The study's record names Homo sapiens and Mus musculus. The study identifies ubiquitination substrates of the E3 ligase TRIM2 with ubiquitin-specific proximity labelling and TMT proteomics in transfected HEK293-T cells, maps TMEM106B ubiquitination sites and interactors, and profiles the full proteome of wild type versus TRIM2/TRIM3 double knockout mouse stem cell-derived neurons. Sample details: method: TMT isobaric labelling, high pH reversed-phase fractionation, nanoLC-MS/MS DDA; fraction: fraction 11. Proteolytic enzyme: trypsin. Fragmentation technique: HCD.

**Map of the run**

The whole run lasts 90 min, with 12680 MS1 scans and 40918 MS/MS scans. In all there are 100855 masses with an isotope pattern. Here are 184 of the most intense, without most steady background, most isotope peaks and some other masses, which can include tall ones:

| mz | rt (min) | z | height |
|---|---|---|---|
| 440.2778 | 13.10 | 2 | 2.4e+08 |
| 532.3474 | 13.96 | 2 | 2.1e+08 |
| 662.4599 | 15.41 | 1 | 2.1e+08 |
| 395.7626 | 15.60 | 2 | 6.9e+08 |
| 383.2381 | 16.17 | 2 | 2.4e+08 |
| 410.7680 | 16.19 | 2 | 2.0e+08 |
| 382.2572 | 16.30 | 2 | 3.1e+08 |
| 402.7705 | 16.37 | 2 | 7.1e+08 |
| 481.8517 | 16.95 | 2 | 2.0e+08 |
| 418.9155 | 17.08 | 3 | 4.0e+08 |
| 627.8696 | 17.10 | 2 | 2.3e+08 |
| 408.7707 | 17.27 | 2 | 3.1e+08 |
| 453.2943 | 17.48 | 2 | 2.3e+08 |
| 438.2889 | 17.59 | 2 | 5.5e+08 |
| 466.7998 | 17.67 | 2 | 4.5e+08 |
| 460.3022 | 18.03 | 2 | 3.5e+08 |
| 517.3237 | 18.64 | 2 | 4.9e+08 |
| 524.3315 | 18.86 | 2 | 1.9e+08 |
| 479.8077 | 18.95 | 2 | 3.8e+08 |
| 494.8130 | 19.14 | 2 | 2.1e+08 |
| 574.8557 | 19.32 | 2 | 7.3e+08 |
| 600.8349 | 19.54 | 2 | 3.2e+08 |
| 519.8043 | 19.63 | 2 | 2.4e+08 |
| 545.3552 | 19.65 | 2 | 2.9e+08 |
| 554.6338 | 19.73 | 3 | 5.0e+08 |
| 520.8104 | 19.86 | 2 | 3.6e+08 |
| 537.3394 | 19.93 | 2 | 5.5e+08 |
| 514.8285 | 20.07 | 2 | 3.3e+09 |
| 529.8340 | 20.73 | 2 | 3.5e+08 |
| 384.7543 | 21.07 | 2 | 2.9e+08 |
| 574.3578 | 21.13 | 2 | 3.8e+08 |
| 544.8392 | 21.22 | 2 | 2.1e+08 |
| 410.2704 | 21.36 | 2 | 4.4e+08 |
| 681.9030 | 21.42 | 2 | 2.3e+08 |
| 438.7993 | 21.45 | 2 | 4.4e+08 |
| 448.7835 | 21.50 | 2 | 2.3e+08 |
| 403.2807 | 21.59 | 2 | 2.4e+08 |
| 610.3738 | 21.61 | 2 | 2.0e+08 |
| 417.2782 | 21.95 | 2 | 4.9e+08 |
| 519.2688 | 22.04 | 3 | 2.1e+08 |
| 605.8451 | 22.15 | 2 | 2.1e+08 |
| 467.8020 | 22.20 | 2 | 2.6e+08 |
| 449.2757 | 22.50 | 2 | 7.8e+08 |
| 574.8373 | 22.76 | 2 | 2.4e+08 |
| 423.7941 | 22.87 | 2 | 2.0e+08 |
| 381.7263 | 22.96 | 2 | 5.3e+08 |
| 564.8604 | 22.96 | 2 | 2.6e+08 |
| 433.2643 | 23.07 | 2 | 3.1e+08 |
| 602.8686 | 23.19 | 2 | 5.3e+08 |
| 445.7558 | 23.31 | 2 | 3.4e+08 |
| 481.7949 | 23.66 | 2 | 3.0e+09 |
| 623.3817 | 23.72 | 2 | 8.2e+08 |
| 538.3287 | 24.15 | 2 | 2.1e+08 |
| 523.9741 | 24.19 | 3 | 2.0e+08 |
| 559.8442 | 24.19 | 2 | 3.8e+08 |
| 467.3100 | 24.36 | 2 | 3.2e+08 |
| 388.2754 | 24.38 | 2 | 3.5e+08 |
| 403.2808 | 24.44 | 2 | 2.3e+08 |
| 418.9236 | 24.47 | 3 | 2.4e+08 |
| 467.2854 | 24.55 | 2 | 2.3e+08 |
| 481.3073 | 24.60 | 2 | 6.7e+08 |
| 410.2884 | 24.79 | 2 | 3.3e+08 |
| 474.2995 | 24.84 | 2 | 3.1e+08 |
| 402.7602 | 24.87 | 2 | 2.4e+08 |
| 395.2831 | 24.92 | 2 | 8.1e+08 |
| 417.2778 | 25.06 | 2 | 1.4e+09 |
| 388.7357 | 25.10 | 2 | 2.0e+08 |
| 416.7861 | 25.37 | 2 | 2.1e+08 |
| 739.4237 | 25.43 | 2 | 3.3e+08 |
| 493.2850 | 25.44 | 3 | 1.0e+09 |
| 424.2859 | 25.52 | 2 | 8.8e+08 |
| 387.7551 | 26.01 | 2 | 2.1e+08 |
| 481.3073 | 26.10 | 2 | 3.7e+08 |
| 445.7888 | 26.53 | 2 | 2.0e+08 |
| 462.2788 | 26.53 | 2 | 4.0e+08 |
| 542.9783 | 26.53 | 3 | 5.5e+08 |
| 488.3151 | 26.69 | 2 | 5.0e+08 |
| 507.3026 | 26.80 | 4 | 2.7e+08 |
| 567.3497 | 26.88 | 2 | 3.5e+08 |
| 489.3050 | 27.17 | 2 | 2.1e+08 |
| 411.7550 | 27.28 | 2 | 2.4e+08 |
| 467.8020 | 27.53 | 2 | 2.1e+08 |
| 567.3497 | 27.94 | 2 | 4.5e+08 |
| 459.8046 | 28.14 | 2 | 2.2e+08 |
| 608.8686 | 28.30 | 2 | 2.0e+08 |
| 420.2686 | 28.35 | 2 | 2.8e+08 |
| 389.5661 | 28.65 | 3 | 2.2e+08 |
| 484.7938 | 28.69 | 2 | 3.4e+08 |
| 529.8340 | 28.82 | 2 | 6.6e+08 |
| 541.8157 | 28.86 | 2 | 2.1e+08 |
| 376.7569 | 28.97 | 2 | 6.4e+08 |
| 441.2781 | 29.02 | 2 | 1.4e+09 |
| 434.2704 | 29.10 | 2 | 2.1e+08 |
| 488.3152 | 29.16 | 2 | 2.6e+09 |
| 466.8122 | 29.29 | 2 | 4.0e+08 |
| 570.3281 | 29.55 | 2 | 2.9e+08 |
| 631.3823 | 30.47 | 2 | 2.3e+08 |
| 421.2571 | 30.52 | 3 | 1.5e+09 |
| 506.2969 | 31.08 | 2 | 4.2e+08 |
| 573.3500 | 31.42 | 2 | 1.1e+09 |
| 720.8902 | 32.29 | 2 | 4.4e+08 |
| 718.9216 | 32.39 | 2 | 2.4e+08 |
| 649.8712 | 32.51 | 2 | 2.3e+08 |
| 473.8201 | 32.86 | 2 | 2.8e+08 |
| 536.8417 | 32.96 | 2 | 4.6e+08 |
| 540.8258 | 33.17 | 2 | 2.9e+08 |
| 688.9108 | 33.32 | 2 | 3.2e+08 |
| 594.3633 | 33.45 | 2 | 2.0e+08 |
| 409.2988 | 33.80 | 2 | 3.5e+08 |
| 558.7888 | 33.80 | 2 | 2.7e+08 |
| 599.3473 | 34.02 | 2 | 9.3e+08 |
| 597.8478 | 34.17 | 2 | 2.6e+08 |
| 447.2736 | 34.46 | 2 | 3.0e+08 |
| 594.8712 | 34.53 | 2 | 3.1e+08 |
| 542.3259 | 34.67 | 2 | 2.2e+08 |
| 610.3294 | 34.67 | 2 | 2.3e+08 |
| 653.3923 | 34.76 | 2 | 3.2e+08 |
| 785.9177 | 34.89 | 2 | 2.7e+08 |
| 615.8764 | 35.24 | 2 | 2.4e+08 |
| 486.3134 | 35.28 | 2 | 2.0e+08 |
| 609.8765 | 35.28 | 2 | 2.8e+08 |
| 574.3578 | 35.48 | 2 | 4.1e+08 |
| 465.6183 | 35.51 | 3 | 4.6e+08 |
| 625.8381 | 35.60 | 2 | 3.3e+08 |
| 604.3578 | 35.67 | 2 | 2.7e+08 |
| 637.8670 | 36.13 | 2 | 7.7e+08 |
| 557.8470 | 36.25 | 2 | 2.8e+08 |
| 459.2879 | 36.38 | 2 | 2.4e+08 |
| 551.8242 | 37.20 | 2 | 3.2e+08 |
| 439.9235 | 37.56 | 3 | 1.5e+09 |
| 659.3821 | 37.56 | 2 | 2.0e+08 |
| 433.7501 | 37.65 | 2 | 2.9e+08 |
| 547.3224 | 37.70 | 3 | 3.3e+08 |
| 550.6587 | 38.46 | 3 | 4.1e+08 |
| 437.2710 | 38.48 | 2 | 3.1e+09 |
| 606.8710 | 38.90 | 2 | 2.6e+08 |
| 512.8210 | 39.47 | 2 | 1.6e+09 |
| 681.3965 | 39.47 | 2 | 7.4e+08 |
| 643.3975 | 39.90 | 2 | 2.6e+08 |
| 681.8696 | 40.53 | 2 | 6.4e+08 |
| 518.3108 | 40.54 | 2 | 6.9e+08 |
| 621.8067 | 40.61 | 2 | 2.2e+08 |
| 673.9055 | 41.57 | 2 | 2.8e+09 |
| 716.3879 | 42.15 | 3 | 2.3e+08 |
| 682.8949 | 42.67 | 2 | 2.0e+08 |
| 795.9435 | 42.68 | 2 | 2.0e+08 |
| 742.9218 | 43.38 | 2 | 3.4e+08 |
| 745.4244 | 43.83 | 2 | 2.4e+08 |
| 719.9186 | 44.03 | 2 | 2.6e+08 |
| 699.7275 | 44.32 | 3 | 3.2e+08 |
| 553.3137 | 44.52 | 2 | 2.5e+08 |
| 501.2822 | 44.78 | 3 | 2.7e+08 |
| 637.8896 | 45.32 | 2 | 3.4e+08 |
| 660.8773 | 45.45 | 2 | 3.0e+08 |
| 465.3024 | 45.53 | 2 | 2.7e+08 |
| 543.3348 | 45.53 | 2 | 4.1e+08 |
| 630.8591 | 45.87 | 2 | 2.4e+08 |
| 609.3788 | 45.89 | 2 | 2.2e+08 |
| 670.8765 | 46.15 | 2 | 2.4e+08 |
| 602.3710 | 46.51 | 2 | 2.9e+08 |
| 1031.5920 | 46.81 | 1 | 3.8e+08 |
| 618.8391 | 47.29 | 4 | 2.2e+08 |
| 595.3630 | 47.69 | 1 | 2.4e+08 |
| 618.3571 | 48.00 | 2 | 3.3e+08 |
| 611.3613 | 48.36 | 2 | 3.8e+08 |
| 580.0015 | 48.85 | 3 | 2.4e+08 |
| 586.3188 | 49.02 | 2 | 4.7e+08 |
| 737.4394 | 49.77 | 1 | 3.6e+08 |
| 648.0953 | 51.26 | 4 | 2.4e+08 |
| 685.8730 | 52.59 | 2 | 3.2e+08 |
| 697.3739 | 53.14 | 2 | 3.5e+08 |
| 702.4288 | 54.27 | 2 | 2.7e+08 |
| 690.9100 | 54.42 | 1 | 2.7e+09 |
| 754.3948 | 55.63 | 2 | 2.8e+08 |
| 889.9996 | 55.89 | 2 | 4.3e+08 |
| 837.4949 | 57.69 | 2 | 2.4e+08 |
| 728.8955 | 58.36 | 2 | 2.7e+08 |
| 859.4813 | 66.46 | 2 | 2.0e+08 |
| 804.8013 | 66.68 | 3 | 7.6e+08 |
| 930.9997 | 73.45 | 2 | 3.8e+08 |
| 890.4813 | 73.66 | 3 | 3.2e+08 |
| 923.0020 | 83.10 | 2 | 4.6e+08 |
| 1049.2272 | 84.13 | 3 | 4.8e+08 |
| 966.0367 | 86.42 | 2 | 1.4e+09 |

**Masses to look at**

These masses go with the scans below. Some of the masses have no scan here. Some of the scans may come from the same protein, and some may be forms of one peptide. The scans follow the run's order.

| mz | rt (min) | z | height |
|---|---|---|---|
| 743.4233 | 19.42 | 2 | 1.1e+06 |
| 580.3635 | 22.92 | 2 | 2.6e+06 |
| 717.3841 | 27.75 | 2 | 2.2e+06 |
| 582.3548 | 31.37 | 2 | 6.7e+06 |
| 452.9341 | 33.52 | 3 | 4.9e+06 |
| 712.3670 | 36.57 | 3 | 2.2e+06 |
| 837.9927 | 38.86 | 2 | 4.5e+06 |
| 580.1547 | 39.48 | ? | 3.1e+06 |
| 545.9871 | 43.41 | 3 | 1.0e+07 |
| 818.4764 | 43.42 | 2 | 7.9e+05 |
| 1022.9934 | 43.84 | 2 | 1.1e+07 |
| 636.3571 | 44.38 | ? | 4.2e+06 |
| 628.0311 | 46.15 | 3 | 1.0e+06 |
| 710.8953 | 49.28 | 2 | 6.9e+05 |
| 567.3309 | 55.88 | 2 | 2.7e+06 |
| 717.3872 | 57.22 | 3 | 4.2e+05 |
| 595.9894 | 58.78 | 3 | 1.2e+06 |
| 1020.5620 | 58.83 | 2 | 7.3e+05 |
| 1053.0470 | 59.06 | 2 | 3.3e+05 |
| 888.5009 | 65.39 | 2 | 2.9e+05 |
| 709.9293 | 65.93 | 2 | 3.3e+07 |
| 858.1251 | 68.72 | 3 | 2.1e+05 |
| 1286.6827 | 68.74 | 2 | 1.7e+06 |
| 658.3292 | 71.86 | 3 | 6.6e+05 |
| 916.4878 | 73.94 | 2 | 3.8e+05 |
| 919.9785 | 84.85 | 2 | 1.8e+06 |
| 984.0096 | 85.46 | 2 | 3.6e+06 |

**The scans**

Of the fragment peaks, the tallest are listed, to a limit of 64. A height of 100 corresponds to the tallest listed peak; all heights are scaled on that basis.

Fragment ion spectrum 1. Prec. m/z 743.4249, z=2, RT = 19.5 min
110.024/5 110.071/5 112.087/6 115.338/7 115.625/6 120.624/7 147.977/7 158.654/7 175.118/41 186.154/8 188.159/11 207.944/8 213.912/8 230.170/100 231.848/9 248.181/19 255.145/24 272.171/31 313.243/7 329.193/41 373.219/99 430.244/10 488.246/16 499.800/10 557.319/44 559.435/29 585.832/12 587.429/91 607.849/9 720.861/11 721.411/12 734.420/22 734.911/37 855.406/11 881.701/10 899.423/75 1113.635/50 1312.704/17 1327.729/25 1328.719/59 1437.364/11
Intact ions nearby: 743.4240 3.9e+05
Sequences that fit:
1) [TMT6plex]-K[TMT6plex]PGAGEDTPR, probability 98%
Protein: Cyclin-G-associated kinase (Gak, Q99KY4)
Ions assigned: 230.170 whole tag, 373.219 y3+, 587.429 b1+, 899.423 y9+, 1113.635 b7+, 557.319 b7++, 175.118 y1+, 734.911 p-NH3++, 272.171 y2+, 559.435 a1+, 255.145 y2-NH3+, 734.420 p-H2O++, 488.246 y4+, 499.800 b6++, 607.849 b8++, 112.087 immonium R-NH3

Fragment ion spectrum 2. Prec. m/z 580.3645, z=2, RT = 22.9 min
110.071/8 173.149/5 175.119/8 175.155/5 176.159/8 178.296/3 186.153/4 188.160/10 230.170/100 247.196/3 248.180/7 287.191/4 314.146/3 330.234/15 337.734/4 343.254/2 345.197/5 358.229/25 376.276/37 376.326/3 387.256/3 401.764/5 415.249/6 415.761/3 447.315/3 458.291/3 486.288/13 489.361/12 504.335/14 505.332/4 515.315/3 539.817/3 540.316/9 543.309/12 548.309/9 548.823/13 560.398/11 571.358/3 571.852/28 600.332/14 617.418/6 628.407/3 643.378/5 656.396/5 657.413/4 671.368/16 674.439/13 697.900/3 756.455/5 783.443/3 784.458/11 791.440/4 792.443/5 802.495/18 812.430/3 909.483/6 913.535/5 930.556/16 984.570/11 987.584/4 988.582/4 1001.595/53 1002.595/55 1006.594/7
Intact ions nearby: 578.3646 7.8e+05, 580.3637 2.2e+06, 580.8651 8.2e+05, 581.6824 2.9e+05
Sequences that fit:
1) [TMT6plex]-QGQGALK[TMT6plex], probability 50%
2) [TMT6plex]-AGQNALK[TMT6plex], probability 30%
The evidence is split between these peptides.
Protein: Putative uncharacterized protein C18orf15 (C18orf15, Q96N68, Homo sapiens), if the peptide is right
Ions assigned for the leading candidate: 230.170 whole tag, 376.276 y1+, 571.852 p-NH3++, 358.229 b1+, 802.495 y6+, 671.368 b5+, 330.234 a1+, 600.332 b4+, 489.361 y2+, 543.309 b3+, 784.458 b6+, 560.398 y3+, 617.418 y4+, 415.249 b2+, 643.378 a5+, 756.455 a6+, 387.256 a2+, 515.315 a3+, 571.358 p-H2O++, 314.146 int. GQGA

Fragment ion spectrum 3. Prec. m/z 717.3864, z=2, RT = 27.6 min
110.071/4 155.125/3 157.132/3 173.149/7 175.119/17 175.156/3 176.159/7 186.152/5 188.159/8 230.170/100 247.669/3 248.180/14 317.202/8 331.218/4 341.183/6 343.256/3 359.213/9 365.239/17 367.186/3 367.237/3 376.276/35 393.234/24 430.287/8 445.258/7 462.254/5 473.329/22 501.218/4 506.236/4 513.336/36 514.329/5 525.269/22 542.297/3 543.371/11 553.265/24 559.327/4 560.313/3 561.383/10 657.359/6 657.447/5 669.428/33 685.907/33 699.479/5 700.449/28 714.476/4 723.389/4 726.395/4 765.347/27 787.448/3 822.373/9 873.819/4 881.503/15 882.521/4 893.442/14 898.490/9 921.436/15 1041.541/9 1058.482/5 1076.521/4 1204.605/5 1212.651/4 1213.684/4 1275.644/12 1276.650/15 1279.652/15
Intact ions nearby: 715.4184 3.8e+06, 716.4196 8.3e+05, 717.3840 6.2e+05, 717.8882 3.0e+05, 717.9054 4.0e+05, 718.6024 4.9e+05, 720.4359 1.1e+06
Sequences that fit:
1) [TMT6plex]-YC[Carbamidomethyl]PDGVHK[TMT6plex], probability 99%
Protein: Serine/threonine-protein kinase VRK1 (Vrk1, Q80X41)
Ions assigned: 230.170 whole tag, 513.336 y2+, 376.276 y1+, 669.428 y4+, 765.347 b4+, 393.234 b1+, 553.265 b2+, 525.269 a2+, 365.239 a1+, 921.436 b6+, 881.503 y6+, 893.442 a6+, 822.373 b5+, 1041.541 y7+, 1058.482 b7+, 110.071 immonium H, 506.236 int. PDGVH

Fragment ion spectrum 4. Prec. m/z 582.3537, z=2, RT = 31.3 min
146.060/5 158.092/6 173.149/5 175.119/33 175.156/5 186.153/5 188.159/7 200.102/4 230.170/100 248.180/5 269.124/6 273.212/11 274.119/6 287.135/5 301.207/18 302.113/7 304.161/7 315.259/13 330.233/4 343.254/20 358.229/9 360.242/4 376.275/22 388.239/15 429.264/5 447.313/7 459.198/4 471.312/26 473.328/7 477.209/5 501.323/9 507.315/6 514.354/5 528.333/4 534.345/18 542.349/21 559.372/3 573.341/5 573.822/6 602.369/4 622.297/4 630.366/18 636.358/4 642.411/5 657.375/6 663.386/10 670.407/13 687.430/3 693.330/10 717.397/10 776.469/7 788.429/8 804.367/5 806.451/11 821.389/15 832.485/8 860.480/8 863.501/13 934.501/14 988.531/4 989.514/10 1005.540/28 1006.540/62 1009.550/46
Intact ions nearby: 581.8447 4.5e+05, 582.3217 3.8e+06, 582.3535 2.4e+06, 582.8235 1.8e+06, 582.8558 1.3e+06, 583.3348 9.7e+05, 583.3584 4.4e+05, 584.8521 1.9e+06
Sequences that fit:
1) [TMT6plex]-ASLESAK[TMT6plex], probability 99%
Protein: Golgin subfamily A member 5 (Golga5, Q9QYE6) (or a close relative)
Ions assigned: 230.170 whole tag, 376.275 y1+, 534.345 y3+, 301.207 b1+, 630.366 b4+, 388.239 b2+, 863.501 y6+, 273.212 a1+, 717.397 b5+, 663.386 y4+, 501.323 b3+, 788.429 b6+, 473.328 a3+, 447.313 y2+, 776.469 y5+, 360.242 a2+, 602.369 a4+

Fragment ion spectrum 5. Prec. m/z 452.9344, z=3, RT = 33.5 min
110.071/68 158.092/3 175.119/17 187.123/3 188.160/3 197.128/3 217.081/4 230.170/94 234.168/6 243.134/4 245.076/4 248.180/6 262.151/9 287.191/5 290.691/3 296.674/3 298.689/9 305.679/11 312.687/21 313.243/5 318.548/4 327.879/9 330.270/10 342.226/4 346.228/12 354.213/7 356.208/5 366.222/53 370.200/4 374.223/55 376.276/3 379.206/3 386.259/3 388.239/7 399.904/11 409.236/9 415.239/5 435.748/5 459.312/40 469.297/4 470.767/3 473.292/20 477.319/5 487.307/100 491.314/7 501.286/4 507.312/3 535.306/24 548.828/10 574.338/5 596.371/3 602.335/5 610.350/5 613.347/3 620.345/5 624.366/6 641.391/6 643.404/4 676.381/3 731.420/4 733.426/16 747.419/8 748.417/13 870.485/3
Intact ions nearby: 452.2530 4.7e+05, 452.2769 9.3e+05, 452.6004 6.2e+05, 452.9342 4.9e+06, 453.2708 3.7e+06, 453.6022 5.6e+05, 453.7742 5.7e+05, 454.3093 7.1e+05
Sequences that fit:
1) [TMT6plex]-GSLHK[TMT6plex]DEL, probability 99%
Protein: Prolyl 3-hydroxylase 1 (P3h1, Q3V1T4)
Ions assigned: 487.307 b3+, 230.170 whole tag, 110.071 immonium H, 374.223 b2+, 459.312 a3+, 312.687 b4++, 473.292 int. K[TMT6plex]D, 733.426 y4+, 346.228 a2+, 548.828 b6++, 491.314 b5++, 624.366 b4+, 435.748 y5++, 610.350 int. HK[TMT6plex]D, 356.208 b2-H2O+, 287.191 b1+, 602.335 int. K[TMT6plex]DE, 217.081 int. DE-CO, 469.297 b3-H2O+, 243.134 y2-H2O+, 245.076 int. DE, 596.371 a4+, 870.485 y5+, 613.347 b7++

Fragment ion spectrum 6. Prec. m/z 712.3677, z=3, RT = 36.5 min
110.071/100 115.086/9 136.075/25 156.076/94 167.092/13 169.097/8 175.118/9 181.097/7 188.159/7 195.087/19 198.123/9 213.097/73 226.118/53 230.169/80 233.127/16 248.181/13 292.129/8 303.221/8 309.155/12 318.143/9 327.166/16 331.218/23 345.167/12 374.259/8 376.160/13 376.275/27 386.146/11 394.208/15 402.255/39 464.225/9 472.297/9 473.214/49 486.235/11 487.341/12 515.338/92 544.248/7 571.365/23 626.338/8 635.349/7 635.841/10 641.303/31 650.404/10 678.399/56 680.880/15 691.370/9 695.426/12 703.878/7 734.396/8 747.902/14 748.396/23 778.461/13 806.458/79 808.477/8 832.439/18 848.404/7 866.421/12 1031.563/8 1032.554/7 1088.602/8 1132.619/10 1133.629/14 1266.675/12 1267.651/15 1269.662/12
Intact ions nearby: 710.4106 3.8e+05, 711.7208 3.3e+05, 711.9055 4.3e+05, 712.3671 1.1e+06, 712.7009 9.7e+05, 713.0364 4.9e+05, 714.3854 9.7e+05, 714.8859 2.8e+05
Sequences that fit:
1) [TMT6plex]-TAIYQPQTHPQPAPYGH, probability 99%
Protein: Fibronectin (Fn1, P11276)
Ions assigned: 110.071 immonium H, 156.076 y1+, 515.338 b3+, 230.169 whole tag, 806.458 b5+, 213.097 y2+, 678.399 b4+, 226.118 int. QP, 473.214 y4+, 402.255 b2+, 641.303 y6+, 136.075 immonium Y, 331.218 b1+, 195.087 y2-H2O+, 327.166 int. PQT, 394.208 int. PQPA, 1133.629 b8+ iso1, 747.902 b11++, 778.461 a5+, 376.160 y3+, 1269.662 b9+, 487.341 a3+, 309.155 int. PQT-H2O, 866.421 y8+, 486.235 int. PAPYG, 1132.619 b8+, 650.404 a4+, 318.143 int. PYG, 464.225 int. PQTH, 198.123 int. QP-CO, 374.259 a2+, 169.097 int. PA, 303.221 a1+, 1031.563 b7+, 292.129 int. YQ, 626.338 b9-H2O++, 544.248 y5+, 635.349 b9++

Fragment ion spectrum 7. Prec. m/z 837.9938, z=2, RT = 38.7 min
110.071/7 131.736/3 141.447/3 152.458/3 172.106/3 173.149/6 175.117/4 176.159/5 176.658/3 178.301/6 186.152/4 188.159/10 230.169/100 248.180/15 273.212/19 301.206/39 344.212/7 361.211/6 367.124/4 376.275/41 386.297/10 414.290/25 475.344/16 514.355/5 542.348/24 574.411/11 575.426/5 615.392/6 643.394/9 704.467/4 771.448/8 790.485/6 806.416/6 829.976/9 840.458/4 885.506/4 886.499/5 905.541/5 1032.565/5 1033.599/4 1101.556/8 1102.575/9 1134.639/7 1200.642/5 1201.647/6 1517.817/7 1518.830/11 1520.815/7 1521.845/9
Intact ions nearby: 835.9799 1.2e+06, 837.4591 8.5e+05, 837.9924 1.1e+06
Sequences that fit:
1) [TMT6plex]-ALQTQNSEVVK[TMT6plex], probability 99%
Protein: Metal-response element-binding transcription factor 2 (Mtf2, Q02395)
Ions assigned: 230.169 whole tag, 376.275 y1+, 301.206 b1+, 414.290 b2+, 542.348 b3+, 273.212 a1+, 475.344 y2+, 574.411 y3+, 386.297 a2+, 643.394 b4+, 771.448 b5+, 790.485 y5+, 1201.647 b9+ iso1, 1200.642 b9+, 514.355 a3+, 885.506 b6+

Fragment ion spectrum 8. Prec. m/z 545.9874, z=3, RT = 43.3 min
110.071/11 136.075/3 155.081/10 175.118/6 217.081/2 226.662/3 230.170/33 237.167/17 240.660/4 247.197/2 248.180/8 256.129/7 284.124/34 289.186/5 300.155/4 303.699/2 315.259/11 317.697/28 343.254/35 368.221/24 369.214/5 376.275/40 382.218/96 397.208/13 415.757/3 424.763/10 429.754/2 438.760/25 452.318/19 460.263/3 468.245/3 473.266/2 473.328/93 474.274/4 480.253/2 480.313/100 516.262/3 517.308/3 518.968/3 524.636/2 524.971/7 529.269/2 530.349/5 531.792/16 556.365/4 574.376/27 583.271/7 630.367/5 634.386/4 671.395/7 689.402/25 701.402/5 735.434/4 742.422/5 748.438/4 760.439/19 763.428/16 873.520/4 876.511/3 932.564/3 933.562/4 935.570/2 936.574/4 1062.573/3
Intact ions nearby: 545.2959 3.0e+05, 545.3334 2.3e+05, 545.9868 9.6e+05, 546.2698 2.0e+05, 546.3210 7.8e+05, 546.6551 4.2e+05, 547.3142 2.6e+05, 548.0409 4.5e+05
Sequences that fit:
1) [TMT6plex]-LHPGELADTPK[TMT6plex], probability 99%
Protein: Metal-response element-binding transcription factor 2 (Mtf2, Q02395)
Ions assigned: 480.313 b2+, 382.218 b5++, 473.328 y2+, 376.275 y1+, 343.254 b1+, 284.124 int. PGE, 230.170 whole tag, 317.697 b4++, 574.376 y3+, 689.402 y4+, 438.760 b6++, 760.439 y5+, 452.318 a2+, 237.167 y2++, 763.428 b5+, 531.792 b8++, 397.208 int. PGEL, 315.259 a1+, 110.071 immonium H, 155.081 int. PG, 583.271 int. PGELAD, 671.395 y4-H2O+, 289.186 b3++, 742.422 y5-H2O+, 300.155 int. GEL, 735.434 a5+, 634.386 b4+, 556.365 y3-H2O+, 240.660 b2++, 873.520 y6+, 474.274 b7++, 468.245 int. PGELA, 876.511 b6+, 1062.573 b8+, 217.081 int. DT, 429.754 b6-H2O++

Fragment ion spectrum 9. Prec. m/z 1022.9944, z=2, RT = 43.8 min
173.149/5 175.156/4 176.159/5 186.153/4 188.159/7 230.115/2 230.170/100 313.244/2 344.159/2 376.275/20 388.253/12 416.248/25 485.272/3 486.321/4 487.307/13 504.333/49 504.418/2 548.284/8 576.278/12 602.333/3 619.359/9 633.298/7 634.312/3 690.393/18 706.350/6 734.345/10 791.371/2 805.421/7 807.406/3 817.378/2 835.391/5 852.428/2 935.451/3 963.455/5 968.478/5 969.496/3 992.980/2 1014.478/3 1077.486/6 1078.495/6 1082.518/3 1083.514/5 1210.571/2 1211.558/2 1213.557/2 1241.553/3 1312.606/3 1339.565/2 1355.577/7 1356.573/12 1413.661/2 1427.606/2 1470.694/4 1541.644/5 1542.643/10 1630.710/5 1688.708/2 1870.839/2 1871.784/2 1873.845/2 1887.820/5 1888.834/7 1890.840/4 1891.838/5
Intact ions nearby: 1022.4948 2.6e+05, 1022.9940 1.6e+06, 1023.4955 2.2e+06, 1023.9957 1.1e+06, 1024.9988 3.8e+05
Sequences that fit:
1) [TMT6plex]-WC[Carbamidomethyl]GTTQNYDADQK[TMT6plex], probability 99%
Protein: Fibronectin (Fn1, P11276)
Ions assigned: 230.170 whole tag, 504.333 y2+, 416.248 b1+, 376.275 y1+, 690.393 y4+, 487.307 y2-NH3+, 576.278 b2+, 388.253 a1+, 1542.643 b11+ iso1, 734.345 b4+, 619.359 y3+, 548.284 a2+, 805.421 y5+, 1355.577 b9+, 633.298 b3+, 1078.495 b7+ iso1, 706.350 a4+, 1077.486 b7+, 1541.644 b11+, 835.391 b5+, 963.455 b6+, 968.478 y6+, 486.321 y2-H2O+, 1082.518 y7+, 1014.478 p-NH3++, 935.451 a6+, 602.333 y3-NH3+, 817.378 b5-H2O+, 1210.571 y8+

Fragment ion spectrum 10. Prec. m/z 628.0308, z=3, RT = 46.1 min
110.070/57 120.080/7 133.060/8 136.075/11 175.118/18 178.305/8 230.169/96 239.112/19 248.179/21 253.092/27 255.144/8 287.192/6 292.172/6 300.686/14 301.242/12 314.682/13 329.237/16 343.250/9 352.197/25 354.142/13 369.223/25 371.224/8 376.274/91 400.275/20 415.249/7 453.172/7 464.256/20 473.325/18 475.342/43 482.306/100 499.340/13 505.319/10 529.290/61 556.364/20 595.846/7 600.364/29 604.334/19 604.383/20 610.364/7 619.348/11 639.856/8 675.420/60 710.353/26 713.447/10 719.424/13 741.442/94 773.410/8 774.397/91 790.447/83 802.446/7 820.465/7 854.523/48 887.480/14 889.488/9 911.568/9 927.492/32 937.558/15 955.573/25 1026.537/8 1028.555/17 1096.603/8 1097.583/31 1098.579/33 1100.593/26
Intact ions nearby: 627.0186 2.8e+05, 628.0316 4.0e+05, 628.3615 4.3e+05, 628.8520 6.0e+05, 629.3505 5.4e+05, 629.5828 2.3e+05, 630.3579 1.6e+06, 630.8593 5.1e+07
Sequences that fit:
1) [TMT6plex]-GQNVLLTHDAEVK[TMT6plex], probability 99%
Protein: Nik-related protein kinase (Nrk, Q9R0G8)
Ions assigned: 230.169 whole tag, 741.442 b5+, 376.274 y1+, 790.447 y5+, 529.290 b3+, 675.420 y4+, 110.070 immonium H, 854.523 b6+, 475.342 y2+, 253.092 int. HD, 955.573 b7+, 352.197 int. LTH, 604.383 y3+, 464.256 y6++, 239.112 int. TH, 604.334 b9++, 1028.555 y7+, 937.558 b7-H2O+, 354.142 int. THD, 619.348 y9-NH3++, 713.447 a5+, 639.856 b10++, 415.249 b2+, 453.172 int. HDAE, 287.192 b1+

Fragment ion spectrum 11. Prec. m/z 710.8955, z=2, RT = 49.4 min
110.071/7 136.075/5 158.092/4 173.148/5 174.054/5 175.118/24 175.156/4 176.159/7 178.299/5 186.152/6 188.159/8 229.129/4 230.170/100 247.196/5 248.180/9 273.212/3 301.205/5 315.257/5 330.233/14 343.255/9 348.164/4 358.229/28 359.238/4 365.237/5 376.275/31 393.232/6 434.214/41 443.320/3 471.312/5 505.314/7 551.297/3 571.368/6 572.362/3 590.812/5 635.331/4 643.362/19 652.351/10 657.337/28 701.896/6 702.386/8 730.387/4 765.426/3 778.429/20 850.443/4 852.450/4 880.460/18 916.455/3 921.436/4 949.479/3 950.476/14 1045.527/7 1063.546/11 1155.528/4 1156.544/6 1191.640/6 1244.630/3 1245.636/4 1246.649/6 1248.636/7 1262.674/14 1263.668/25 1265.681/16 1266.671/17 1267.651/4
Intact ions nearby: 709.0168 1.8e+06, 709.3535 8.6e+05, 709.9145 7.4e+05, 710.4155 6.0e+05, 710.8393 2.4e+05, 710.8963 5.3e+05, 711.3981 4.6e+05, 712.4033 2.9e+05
Sequences that fit:
1) [TMT6plex]-QIGDSWEK[TMT6plex], probability 98%
Protein: Fibronectin (Fn1, P11276)
Ions assigned: 230.170 whole tag, 376.275 y1+, 358.229 b1+, 778.429 y4+, 643.362 b4+, 950.476 y6+, 330.233 a1+, 1063.546 y7+, 702.386 p-NH3++, 505.314 y2+, 1045.527 b7+, 701.896 p-H2O++, 471.312 b2+, 730.387 b5+, 443.320 a2+

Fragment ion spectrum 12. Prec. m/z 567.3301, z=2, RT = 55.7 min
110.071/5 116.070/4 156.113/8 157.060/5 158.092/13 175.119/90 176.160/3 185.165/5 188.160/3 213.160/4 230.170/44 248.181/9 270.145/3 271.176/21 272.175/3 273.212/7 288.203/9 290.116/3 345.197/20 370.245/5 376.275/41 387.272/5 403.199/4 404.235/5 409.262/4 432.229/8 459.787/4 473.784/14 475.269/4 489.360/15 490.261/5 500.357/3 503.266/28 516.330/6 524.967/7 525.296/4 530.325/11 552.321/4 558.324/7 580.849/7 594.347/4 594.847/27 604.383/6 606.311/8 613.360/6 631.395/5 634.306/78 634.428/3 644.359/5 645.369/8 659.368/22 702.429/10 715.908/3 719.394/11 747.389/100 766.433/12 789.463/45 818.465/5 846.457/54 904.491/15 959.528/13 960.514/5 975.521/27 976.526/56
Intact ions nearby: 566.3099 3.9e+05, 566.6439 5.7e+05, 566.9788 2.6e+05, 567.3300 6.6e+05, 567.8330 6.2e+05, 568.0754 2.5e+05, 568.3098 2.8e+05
Sequences that fit:
1) [TMT6plex]-DSAMLVLR, probability 99%
Protein: Nucleoporin NUP188 (Nup188, Q6ZQH8)
Ions assigned: 747.389 b5+, 175.119 y1+, 634.306 b4+, 846.457 b6+, 789.463 y7+, 230.170 whole tag, 503.266 b3+, 271.176 y2-NH3+, 345.197 b1+, 158.092 y1-NH3+, 719.394 a5+, 702.429 y6+, 288.203 y2+, 432.229 b2+, 606.311 a4+, 558.324 p-H2O++, 818.465 a6+, 370.245 y3-NH3+, 185.165 int. LV-CO, 404.235 a2+, 631.395 y5+, 387.272 y3+, 475.269 a3+, 213.160 int. LV, 403.199 int. SAML, 500.357 y4+, 290.116 int. SAM

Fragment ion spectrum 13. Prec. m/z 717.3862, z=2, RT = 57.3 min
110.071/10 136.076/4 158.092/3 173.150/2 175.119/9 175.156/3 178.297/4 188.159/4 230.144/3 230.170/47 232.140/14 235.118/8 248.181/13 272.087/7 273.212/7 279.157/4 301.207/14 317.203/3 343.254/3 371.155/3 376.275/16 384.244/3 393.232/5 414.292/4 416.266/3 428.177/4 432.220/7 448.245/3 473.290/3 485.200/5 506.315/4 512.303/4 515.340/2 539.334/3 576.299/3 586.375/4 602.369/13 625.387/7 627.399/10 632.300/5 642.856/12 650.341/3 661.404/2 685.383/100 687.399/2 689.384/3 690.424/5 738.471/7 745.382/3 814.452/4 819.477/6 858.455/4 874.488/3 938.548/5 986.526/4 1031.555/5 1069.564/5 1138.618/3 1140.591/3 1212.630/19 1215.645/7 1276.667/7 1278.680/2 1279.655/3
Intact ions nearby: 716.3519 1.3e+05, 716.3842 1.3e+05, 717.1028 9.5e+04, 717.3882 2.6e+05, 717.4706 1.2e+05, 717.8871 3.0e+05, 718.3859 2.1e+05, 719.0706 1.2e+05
Sequences that fit: none found

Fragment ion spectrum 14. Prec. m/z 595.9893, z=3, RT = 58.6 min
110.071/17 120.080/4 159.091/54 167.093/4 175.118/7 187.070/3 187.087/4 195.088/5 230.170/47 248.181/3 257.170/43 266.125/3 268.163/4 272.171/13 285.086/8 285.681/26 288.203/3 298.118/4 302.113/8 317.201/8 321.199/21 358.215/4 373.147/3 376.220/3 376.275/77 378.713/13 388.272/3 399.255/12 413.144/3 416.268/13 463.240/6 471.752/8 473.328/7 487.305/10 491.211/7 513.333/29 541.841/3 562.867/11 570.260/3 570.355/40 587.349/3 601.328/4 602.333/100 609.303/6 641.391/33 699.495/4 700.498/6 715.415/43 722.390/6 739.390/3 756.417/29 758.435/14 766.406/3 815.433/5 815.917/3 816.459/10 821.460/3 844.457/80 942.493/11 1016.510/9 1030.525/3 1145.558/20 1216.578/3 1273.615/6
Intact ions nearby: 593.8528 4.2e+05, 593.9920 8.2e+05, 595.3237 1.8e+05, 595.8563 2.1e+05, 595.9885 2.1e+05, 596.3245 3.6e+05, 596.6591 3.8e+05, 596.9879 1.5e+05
Sequences that fit:
1) [TMT6plex]-SVADLEWDAGHK[TMT6plex], probability 99%
Protein: Metal-response element-binding transcription factor 2 (Mtf2, Q02395)
Ions assigned: 602.333 b4+, 844.457 b6+, 376.275 y1+, 159.091 immonium W, 230.170 whole tag, 257.170 y2++, 715.415 b5+, 570.355 y3+, 641.391 y4+, 513.333 y2+, 756.417 y5+, 285.681 y3++, 321.199 y4++, 1145.558 b8+, 110.071 immonium H, 378.713 y5++, 416.268 b2+, 942.493 y6+, 816.459 a6+, 487.305 b3+, 471.752 y6++, 302.113 int. WD, 317.201 b1+, 463.240 y6-NH3++, 1273.615 b10+, 195.088 int. GH, 167.093 int. GH-CO, 187.070 int. AD, 739.390 y5-NH3+, 388.272 a2+, 266.125 int. AGH, 373.147 int. WDA

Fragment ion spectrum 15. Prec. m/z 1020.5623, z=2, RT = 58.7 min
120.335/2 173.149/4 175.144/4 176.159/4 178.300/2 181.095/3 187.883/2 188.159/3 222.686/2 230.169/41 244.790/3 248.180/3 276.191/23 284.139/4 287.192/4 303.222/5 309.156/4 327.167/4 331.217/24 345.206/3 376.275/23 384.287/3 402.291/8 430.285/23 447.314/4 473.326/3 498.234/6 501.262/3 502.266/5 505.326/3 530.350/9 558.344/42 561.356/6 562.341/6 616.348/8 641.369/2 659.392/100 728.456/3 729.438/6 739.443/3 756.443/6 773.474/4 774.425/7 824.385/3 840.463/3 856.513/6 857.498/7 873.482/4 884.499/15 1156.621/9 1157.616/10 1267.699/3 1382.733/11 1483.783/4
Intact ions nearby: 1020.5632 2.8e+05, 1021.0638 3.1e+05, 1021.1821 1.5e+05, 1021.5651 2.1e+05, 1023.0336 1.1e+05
Sequences that fit:
1) [TMT6plex]-TVQPTQPWVDPGEK[TMT6plex], probability 99%
Protein: Extracellular matrix organizing protein FRAS1 (Fras1, Q80T14)
Ions assigned: 659.392 y4+, 558.344 b3+, 230.169 whole tag, 331.217 b1+, 376.275 y1+, 430.285 b2+, 884.499 b6+, 1157.616 y8+ iso1, 530.350 a3+, 1156.621 y8+, 402.291 a2+, 774.425 y5+, 856.513 a6+, 562.341 y3+, 756.443 b5+, 498.234 int. PWVD, 303.222 a1+, 873.482 y6+, 284.139 int. PW, 327.167 int. QPT, 309.156 int. QPT-H2O

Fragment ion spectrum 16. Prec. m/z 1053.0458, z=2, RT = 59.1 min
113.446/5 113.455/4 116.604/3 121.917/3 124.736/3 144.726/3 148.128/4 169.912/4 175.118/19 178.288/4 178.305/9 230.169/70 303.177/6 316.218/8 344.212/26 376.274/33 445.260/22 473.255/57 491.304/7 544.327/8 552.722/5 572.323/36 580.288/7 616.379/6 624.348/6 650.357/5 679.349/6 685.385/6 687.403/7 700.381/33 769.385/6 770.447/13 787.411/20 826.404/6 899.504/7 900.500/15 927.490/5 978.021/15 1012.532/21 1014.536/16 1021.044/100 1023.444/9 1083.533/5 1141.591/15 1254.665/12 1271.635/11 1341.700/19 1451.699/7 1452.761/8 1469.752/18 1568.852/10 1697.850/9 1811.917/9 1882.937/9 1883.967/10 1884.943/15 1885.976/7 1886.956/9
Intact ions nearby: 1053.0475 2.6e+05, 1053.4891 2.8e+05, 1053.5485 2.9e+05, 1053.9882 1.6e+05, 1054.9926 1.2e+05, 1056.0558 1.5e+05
Sequences that fit:
1) [TMT6plex]-NEVQSLNQEM[Oxidation]ASLLQR, probability 99%
Protein: Golgin subfamily A member 5 (Golga5, Q9QYE6)
Ions assigned: 1021.044 p-CH4SO++, 230.169 whole tag, 473.255 b2+, 572.323 b3+, 700.381 b4+, 344.212 b1+, 445.260 a2+, 787.411 b5+, 175.118 y1+, 1341.700 y12-CH4SO+, 1014.536 b7+, 1141.591 y10-CH4SO+, 900.500 b6+, 770.447 y7-CH4SO+, 1271.635 b9+, 544.327 a3+, 316.218 a1+, 687.403 y6+, 303.177 y2+, 616.379 y5+

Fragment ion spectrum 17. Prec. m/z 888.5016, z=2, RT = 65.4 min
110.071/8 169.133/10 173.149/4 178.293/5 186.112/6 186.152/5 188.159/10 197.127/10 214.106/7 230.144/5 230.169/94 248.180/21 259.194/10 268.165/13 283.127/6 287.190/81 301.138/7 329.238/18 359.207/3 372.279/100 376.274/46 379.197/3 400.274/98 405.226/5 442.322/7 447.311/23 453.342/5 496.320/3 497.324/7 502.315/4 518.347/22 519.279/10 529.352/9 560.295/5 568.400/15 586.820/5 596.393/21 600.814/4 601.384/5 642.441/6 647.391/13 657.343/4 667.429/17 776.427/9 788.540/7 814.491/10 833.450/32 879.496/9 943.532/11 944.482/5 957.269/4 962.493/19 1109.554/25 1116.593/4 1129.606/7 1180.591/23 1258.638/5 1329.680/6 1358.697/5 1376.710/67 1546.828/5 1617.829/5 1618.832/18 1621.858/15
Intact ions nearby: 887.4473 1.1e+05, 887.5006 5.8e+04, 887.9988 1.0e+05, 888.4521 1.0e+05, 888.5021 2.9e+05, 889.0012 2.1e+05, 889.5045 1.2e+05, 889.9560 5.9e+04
Sequences that fit:
1) [TMT6plex]-GIPVAFEGEEAAK[TMT6plex], probability 99%
Protein: Nik-related protein kinase (Nrk, Q9R0G8)
Ions assigned: 372.279 a2+, 400.274 b2+, 230.169 whole tag, 287.190 b1+, 1376.710 y11+, 376.274 y1+, 833.450 y6+, 1109.554 y8+, 1180.591 y9+, 447.311 y2+, 518.347 y3+, 596.393 b4+, 962.493 y7+, 667.429 b5+, 568.400 a4+, 647.391 y4+, 268.165 int. PVA, 943.532 b7+, 814.491 b6+, 169.133 int. PV-CO, 259.194 a1+, 197.127 int. PV, 776.427 y5+, 879.496 p-H2O++, 497.324 b3+, 1129.606 b9+, 1329.680 b11+, 944.482 y7-H2O+, 1258.638 b10+, 1358.697 y11-H2O+

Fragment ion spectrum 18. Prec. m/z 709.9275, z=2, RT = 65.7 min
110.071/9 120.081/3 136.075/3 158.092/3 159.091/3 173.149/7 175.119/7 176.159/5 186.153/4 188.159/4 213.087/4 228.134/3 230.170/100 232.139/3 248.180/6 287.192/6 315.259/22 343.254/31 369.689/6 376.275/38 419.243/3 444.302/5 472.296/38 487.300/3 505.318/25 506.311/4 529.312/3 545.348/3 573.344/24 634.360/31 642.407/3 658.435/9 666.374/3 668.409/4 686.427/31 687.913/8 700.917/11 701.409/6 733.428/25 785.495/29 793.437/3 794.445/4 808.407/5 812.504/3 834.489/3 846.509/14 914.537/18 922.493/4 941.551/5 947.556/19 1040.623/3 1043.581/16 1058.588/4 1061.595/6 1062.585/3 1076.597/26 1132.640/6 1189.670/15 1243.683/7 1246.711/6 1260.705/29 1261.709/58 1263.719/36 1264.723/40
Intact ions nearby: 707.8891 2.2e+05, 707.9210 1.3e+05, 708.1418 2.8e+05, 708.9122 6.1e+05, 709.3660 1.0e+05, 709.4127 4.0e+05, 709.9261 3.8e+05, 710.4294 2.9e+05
Sequences that fit:
1) [TMT6plex]-IETLVEEK[TMT6plex], probability 99%
Protein: Prolyl 3-hydroxylase 1 (P3h1, Q3V1T4)
Ions assigned: 230.170 whole tag, 472.296 b2+, 376.275 y1+, 634.360 y3+, 686.427 b4+, 343.254 b1+, 785.495 b5+, 1076.597 y7+, 505.318 y2+, 733.428 y4+, 573.344 b3+, 315.259 a1+, 947.556 y6+, 914.537 b6+, 1043.581 b7+, 846.509 y5+, 700.917 p-H2O++, 658.435 a4+, 701.409 p-NH3++, 444.302 a2+, 1058.588 y7-H2O+, 545.348 a3+

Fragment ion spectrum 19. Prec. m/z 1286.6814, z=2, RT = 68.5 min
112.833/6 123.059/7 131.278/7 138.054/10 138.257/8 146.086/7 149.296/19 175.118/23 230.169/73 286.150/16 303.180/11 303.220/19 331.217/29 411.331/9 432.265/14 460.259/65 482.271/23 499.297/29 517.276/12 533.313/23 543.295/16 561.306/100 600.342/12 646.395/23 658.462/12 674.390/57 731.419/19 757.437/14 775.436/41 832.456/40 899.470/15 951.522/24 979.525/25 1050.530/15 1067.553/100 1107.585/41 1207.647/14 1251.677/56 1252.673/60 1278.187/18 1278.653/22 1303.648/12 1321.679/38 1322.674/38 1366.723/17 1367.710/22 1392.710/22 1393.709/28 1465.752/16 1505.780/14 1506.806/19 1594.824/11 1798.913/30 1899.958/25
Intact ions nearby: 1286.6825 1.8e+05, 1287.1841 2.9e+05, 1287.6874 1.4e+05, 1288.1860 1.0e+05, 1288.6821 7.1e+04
Sequences that fit:
1) [TMT6plex]-TETITGFQVDAIPANGQTPVQR, probability 99%
Protein: Fibronectin (Fn1, P11276)
Ions assigned: 1067.553 y10+, 561.306 b3+, 230.169 whole tag, 460.259 b2+, 1252.673 y12+ iso1, 674.390 b4+, 1251.677 y12+, 775.436 b5+, 1107.585 b8+, 832.456 b6+, 1322.674 b10+ iso1, 1321.679 b10+, 331.217 b1+, 499.297 y4+, 1393.709 b11+ iso1, 979.525 b7+, 482.271 y4-NH3+, 533.313 a3+, 175.118 y1+, 646.395 a4+, 1392.710 b11+, 303.220 a1+, 543.295 b3-H2O+, 286.150 y2-NH3+, 899.470 y8+, 1050.530 y10-NH3+, 432.265 a2+, 600.342 y5+, 303.180 y2+

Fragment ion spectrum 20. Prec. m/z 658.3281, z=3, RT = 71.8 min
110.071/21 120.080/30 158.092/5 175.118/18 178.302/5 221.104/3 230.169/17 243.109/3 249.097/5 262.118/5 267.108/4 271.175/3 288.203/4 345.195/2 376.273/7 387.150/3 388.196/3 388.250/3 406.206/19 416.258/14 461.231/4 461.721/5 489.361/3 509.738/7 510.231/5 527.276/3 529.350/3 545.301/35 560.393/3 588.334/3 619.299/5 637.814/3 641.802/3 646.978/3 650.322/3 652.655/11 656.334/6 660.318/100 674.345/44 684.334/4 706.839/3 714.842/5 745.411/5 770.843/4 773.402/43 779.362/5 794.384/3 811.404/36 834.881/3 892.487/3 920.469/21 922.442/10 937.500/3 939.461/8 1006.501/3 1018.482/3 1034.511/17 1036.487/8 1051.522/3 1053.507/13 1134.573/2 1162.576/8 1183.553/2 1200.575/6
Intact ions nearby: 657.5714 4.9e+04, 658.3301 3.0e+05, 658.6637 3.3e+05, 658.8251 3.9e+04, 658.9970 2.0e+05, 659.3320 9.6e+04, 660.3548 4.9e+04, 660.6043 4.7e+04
Sequences that fit:
1) [TMT6plex]-WEDIFNQHEEQLR, probability 99%
Protein: Nik-related protein kinase (Nrk, Q9R0G8)
Ions assigned: 660.318 b3+, 674.345 y5+, 773.402 b4+, 811.404 y6+, 120.080 immonium F, 920.469 b5+, 110.071 immonium H, 406.206 y6++, 175.118 y1+, 230.169 whole tag, 1034.511 b6+, 1053.507 y8+, 652.655 p-NH3+++, 922.442 y7-NH3+, 939.461 y7+, 1036.487 y8-NH3+, 1162.576 b7+, 1200.575 y9+, 656.334 y5-H2O+, 262.118 int. FN, 745.411 a4+, 714.842 b9++, 461.721 y7-NH3++, 779.362 b10++, 249.097 int. HE-H2O, 158.092 y1-NH3+, 461.231 y7-H2O++, 288.203 y2+, 267.108 int. HE, 770.843 b10-NH3++, 527.276 b2-H2O+, 271.175 y2-NH3+, 834.881 b11-NH3++, 650.322 b8++, 641.802 b8-NH3++, 387.150 int. EEQ, 388.250 a1+, 243.109 int. NQ, 794.384 y6-NH3+, 1134.573 a7+, 1183.553 y9-NH3+

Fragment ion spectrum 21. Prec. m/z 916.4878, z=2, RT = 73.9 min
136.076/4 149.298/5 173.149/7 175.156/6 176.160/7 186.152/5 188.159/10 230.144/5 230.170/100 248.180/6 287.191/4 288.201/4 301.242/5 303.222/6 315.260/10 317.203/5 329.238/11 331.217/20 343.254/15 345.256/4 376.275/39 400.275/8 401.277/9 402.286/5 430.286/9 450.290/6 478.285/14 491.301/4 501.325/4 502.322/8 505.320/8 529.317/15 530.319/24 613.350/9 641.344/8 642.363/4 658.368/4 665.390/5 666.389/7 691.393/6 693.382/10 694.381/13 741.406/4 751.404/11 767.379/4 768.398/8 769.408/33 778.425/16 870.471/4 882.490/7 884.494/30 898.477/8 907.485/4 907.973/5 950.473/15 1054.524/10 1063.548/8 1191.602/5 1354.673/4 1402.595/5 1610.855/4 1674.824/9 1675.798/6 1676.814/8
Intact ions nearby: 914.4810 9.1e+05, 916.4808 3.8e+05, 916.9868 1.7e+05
Against scan 11, this peptide measures about 411.18 Da heavier. The peaks in common include scan 11's y1+, y2+, y4+, y6+ and y7+. Shifted by that mass: scan 11's b1+ to 769.408 (b4+ here), b2+ to 882.490 (b5+ here), b4+ to 1054.524 (b7+ here).
Sequences that fit:
1) [TMT6plex]-TFYQIGDSWEK[TMT6plex], probability 99%
Protein: Fibronectin (Fn1, P11276)
Ions assigned: 230.170 whole tag, 376.275 y1+, 769.408 b4+, 331.217 b1+, 778.425 y4+, 950.473 y6+, 478.285 b2+, 751.404 b4-H2O+, 1054.524 b7+, 613.350 a3+, 505.320 y2+, 1063.548 y7+, 641.344 b3+, 882.490 b5+, 450.290 a2+, 303.222 a1+, 691.393 y3+, 1191.602 y8+, 907.973 p-NH3++, 741.406 a4+, 907.485 p-H2O++, 1354.673 y9+, 136.076 immonium Y

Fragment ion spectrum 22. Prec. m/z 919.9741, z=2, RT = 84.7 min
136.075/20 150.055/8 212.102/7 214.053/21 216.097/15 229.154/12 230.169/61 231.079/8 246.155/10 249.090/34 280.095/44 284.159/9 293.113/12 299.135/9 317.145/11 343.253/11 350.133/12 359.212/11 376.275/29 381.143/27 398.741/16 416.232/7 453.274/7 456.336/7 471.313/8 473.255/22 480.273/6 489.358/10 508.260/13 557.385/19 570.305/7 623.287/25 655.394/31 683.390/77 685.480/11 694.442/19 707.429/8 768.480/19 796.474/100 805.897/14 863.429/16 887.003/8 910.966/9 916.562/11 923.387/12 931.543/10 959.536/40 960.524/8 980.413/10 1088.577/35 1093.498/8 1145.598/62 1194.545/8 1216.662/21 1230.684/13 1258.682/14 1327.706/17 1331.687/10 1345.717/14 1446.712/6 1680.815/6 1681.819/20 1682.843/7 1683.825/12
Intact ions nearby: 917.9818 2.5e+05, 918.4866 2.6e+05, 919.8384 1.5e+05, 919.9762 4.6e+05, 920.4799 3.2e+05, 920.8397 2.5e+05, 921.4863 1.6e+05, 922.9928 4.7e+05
Sequences that fit:
1) [TMT6plex]-EGGPLLYEGISLTM[Oxidation]N, probability 99%
Protein: Prolyl 3-hydroxylase 1 (P3h1, Q3V1T4)
Ions assigned: 796.474 b6+, 683.390 b5+, 1145.598 b9+, 230.169 whole tag, 280.095 y2+, 959.536 b7+, 1088.577 b8+, 249.090 int. TM[Oxidation], 655.394 a5+, 381.143 y3+, 473.255 b3+, 136.075 immonium Y, 768.480 a6+, 1327.706 b11-H2O+, 216.097 y2-CH4SO+, 1258.682 b10+, 1345.717 b11+, 1230.684 a10+, 293.113 int. YE, 350.133 int. YEG, 317.145 y3-CH4SO+, 359.212 b1+, 931.543 a7+, 910.966 p-H2O++, 231.079 int. TM[Oxidation]-H2O, 416.232 b2+, 212.102 int. GGP, 570.305 b4+

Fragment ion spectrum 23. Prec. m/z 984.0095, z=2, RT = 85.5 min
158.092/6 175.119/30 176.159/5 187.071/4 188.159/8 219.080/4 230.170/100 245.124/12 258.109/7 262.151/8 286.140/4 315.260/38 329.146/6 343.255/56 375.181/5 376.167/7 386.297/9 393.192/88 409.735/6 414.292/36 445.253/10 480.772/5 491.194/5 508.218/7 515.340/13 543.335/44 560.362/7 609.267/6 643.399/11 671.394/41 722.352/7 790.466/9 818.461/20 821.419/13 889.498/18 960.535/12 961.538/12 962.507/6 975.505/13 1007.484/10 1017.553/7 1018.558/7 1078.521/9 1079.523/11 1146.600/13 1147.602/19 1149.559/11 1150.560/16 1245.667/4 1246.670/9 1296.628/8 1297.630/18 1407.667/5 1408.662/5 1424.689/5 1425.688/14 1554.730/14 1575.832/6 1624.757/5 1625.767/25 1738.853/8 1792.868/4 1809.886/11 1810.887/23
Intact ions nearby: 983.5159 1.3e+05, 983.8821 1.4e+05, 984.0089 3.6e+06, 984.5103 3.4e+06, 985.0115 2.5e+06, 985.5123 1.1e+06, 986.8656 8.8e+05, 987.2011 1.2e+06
Sequences that fit:
1) [TMT6plex]-LAEQFAAGEVLTDMSR, probability 99%
Protein: Serine/threonine-protein kinase VRK1 (Vrk1, Q80X41)
Ions assigned: 230.170 whole tag, 393.192 y3+, 343.255 b1+, 543.335 b3+, 671.394 b4+, 315.260 a1+, 414.292 b2+, 175.119 y1+, 818.461 b5+, 889.498 b6+, 1150.560 y11+ iso1, 975.505 p-NH3++, 515.340 a3+, 821.419 y7+, 1146.600 b9+, 960.535 b7+, 961.538 b7+ iso1, 245.124 y2-NH3+, 1149.559 y11+, 643.399 a4+, 1079.523 y10+ iso1, 1007.484 y9+, 1078.521 y10+, 790.466 a5+, 386.297 a2+, 262.151 y2+, 1296.628 y12+, 376.167 y3-NH3+, 258.109 int. EQ, 508.218 y4+, 722.352 y6+, 1018.558 b8+ iso1, 1017.553 b8+, 609.267 y5+, 158.092 y1-NH3+, 329.146 int. AEQ, 1624.757 y15+, 1408.662 y13-NH3+ iso1, 1407.667 y13-NH3+, 1424.689 y13+, 375.181 y3-H2O+, 491.194 y4-NH3+, 1245.667 b10+, 286.140 int. GEV, 219.080 int. MS, 187.071 int. GE

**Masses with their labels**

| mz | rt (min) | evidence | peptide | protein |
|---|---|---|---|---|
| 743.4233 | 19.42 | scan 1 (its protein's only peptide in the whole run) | [TMT6plex]-K[TMT6plex]PGAGEDTPR | Gak (rests on one peptide) |
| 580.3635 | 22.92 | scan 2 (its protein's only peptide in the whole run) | [TMT6plex]-QGQGALK[TMT6plex] (uncertain) | C18orf15, if the peptide is right (rests on one peptide) |
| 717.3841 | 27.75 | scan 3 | [TMT6plex]-YC[Carbamidomethyl]PDGVHK[TMT6plex] | Vrk1 |
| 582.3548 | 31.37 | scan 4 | [TMT6plex]-ASLESAK[TMT6plex] | Golga5 (or a close relative) |
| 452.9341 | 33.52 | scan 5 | [TMT6plex]-GSLHK[TMT6plex]DEL | P3h1 |
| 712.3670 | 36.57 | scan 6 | [TMT6plex]-TAIYQPQTHPQPAPYGH | Fn1 |
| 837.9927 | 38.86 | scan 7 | [TMT6plex]-ALQTQNSEVVK[TMT6plex] | Mtf2 |
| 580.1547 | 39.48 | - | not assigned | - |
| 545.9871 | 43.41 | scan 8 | [TMT6plex]-LHPGELADTPK[TMT6plex] | Mtf2 |
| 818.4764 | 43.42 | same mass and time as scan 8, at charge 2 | [TMT6plex]-LHPGELADTPK[TMT6plex] | Mtf2 |
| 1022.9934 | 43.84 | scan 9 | [TMT6plex]-WC[Carbamidomethyl]GTTQNYDADQK[TMT6plex] | Fn1 |
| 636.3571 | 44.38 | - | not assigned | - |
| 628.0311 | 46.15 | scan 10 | [TMT6plex]-GQNVLLTHDAEVK[TMT6plex] | Nrk |
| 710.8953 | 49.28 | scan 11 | [TMT6plex]-QIGDSWEK[TMT6plex] | Fn1 |
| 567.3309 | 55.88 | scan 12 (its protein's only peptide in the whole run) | [TMT6plex]-DSAMLVLR | Nup188 (rests on one peptide) |
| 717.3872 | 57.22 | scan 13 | not assigned | - |
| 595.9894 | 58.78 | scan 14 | [TMT6plex]-SVADLEWDAGHK[TMT6plex] | Mtf2 |
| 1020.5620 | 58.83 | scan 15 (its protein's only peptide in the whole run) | [TMT6plex]-TVQPTQPWVDPGEK[TMT6plex] | Fras1 (rests on one peptide) |
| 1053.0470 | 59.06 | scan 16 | [TMT6plex]-NEVQSLNQEM[Oxidation]ASLLQR | Golga5 |
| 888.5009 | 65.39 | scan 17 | [TMT6plex]-GIPVAFEGEEAAK[TMT6plex] | Nrk |
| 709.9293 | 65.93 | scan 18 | [TMT6plex]-IETLVEEK[TMT6plex] | P3h1 |
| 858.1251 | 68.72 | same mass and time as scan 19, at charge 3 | [TMT6plex]-TETITGFQVDAIPANGQTPVQR | Fn1 |
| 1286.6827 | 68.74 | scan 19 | [TMT6plex]-TETITGFQVDAIPANGQTPVQR | Fn1 |
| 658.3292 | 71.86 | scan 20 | [TMT6plex]-WEDIFNQHEEQLR | Nrk |
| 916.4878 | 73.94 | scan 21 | [TMT6plex]-TFYQIGDSWEK[TMT6plex] | Fn1 |
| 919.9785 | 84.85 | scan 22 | [TMT6plex]-EGGPLLYEGISLTM[Oxidation]N | P3h1 |
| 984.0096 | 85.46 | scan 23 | [TMT6plex]-LAEQFAAGEVLTDMSR | Vrk1 |

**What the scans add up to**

- Scans 3 and 23: 2 peptides of Serine/threonine-protein kinase VRK1 (Vrk1, Q80X41). These scans cover residues 19-34 and 204-211 of its 440 residues.
- Scans 4 and 16: 2 peptides of Golgin subfamily A member 5 (Golga5, Q9QYE6). These scans cover residues 234-249 and 417-423 of its 729 residues. 1 of the peptides could also come from a close relative.
- Scans 5, 18 and 22: 3 peptides of Prolyl 3-hydroxylase 1 (P3h1, Q3V1T4). These scans cover residues 431-438, 451-465 and 732-739 of its 739 residues.
- Scans 6, 9, 11, 19 and 21: 5 peptides of Fibronectin (Fn1, P11276). These scans cover residues 291-307, 445-457, 568-578 and 1928-1949 of its 2477 residues.
- Scans 7, 8 and 14: 3 peptides of Metal-response element-binding transcription factor 2 (Mtf2, Q02395). These scans cover residues 185-196, 303-313 and 507-517 of its 593 residues.
- Scans 10, 17 and 20: 3 peptides of Nik-related protein kinase (Nrk, Q9R0G8). These scans cover residues 180-192, 341-353 and 722-734 of its 1455 residues.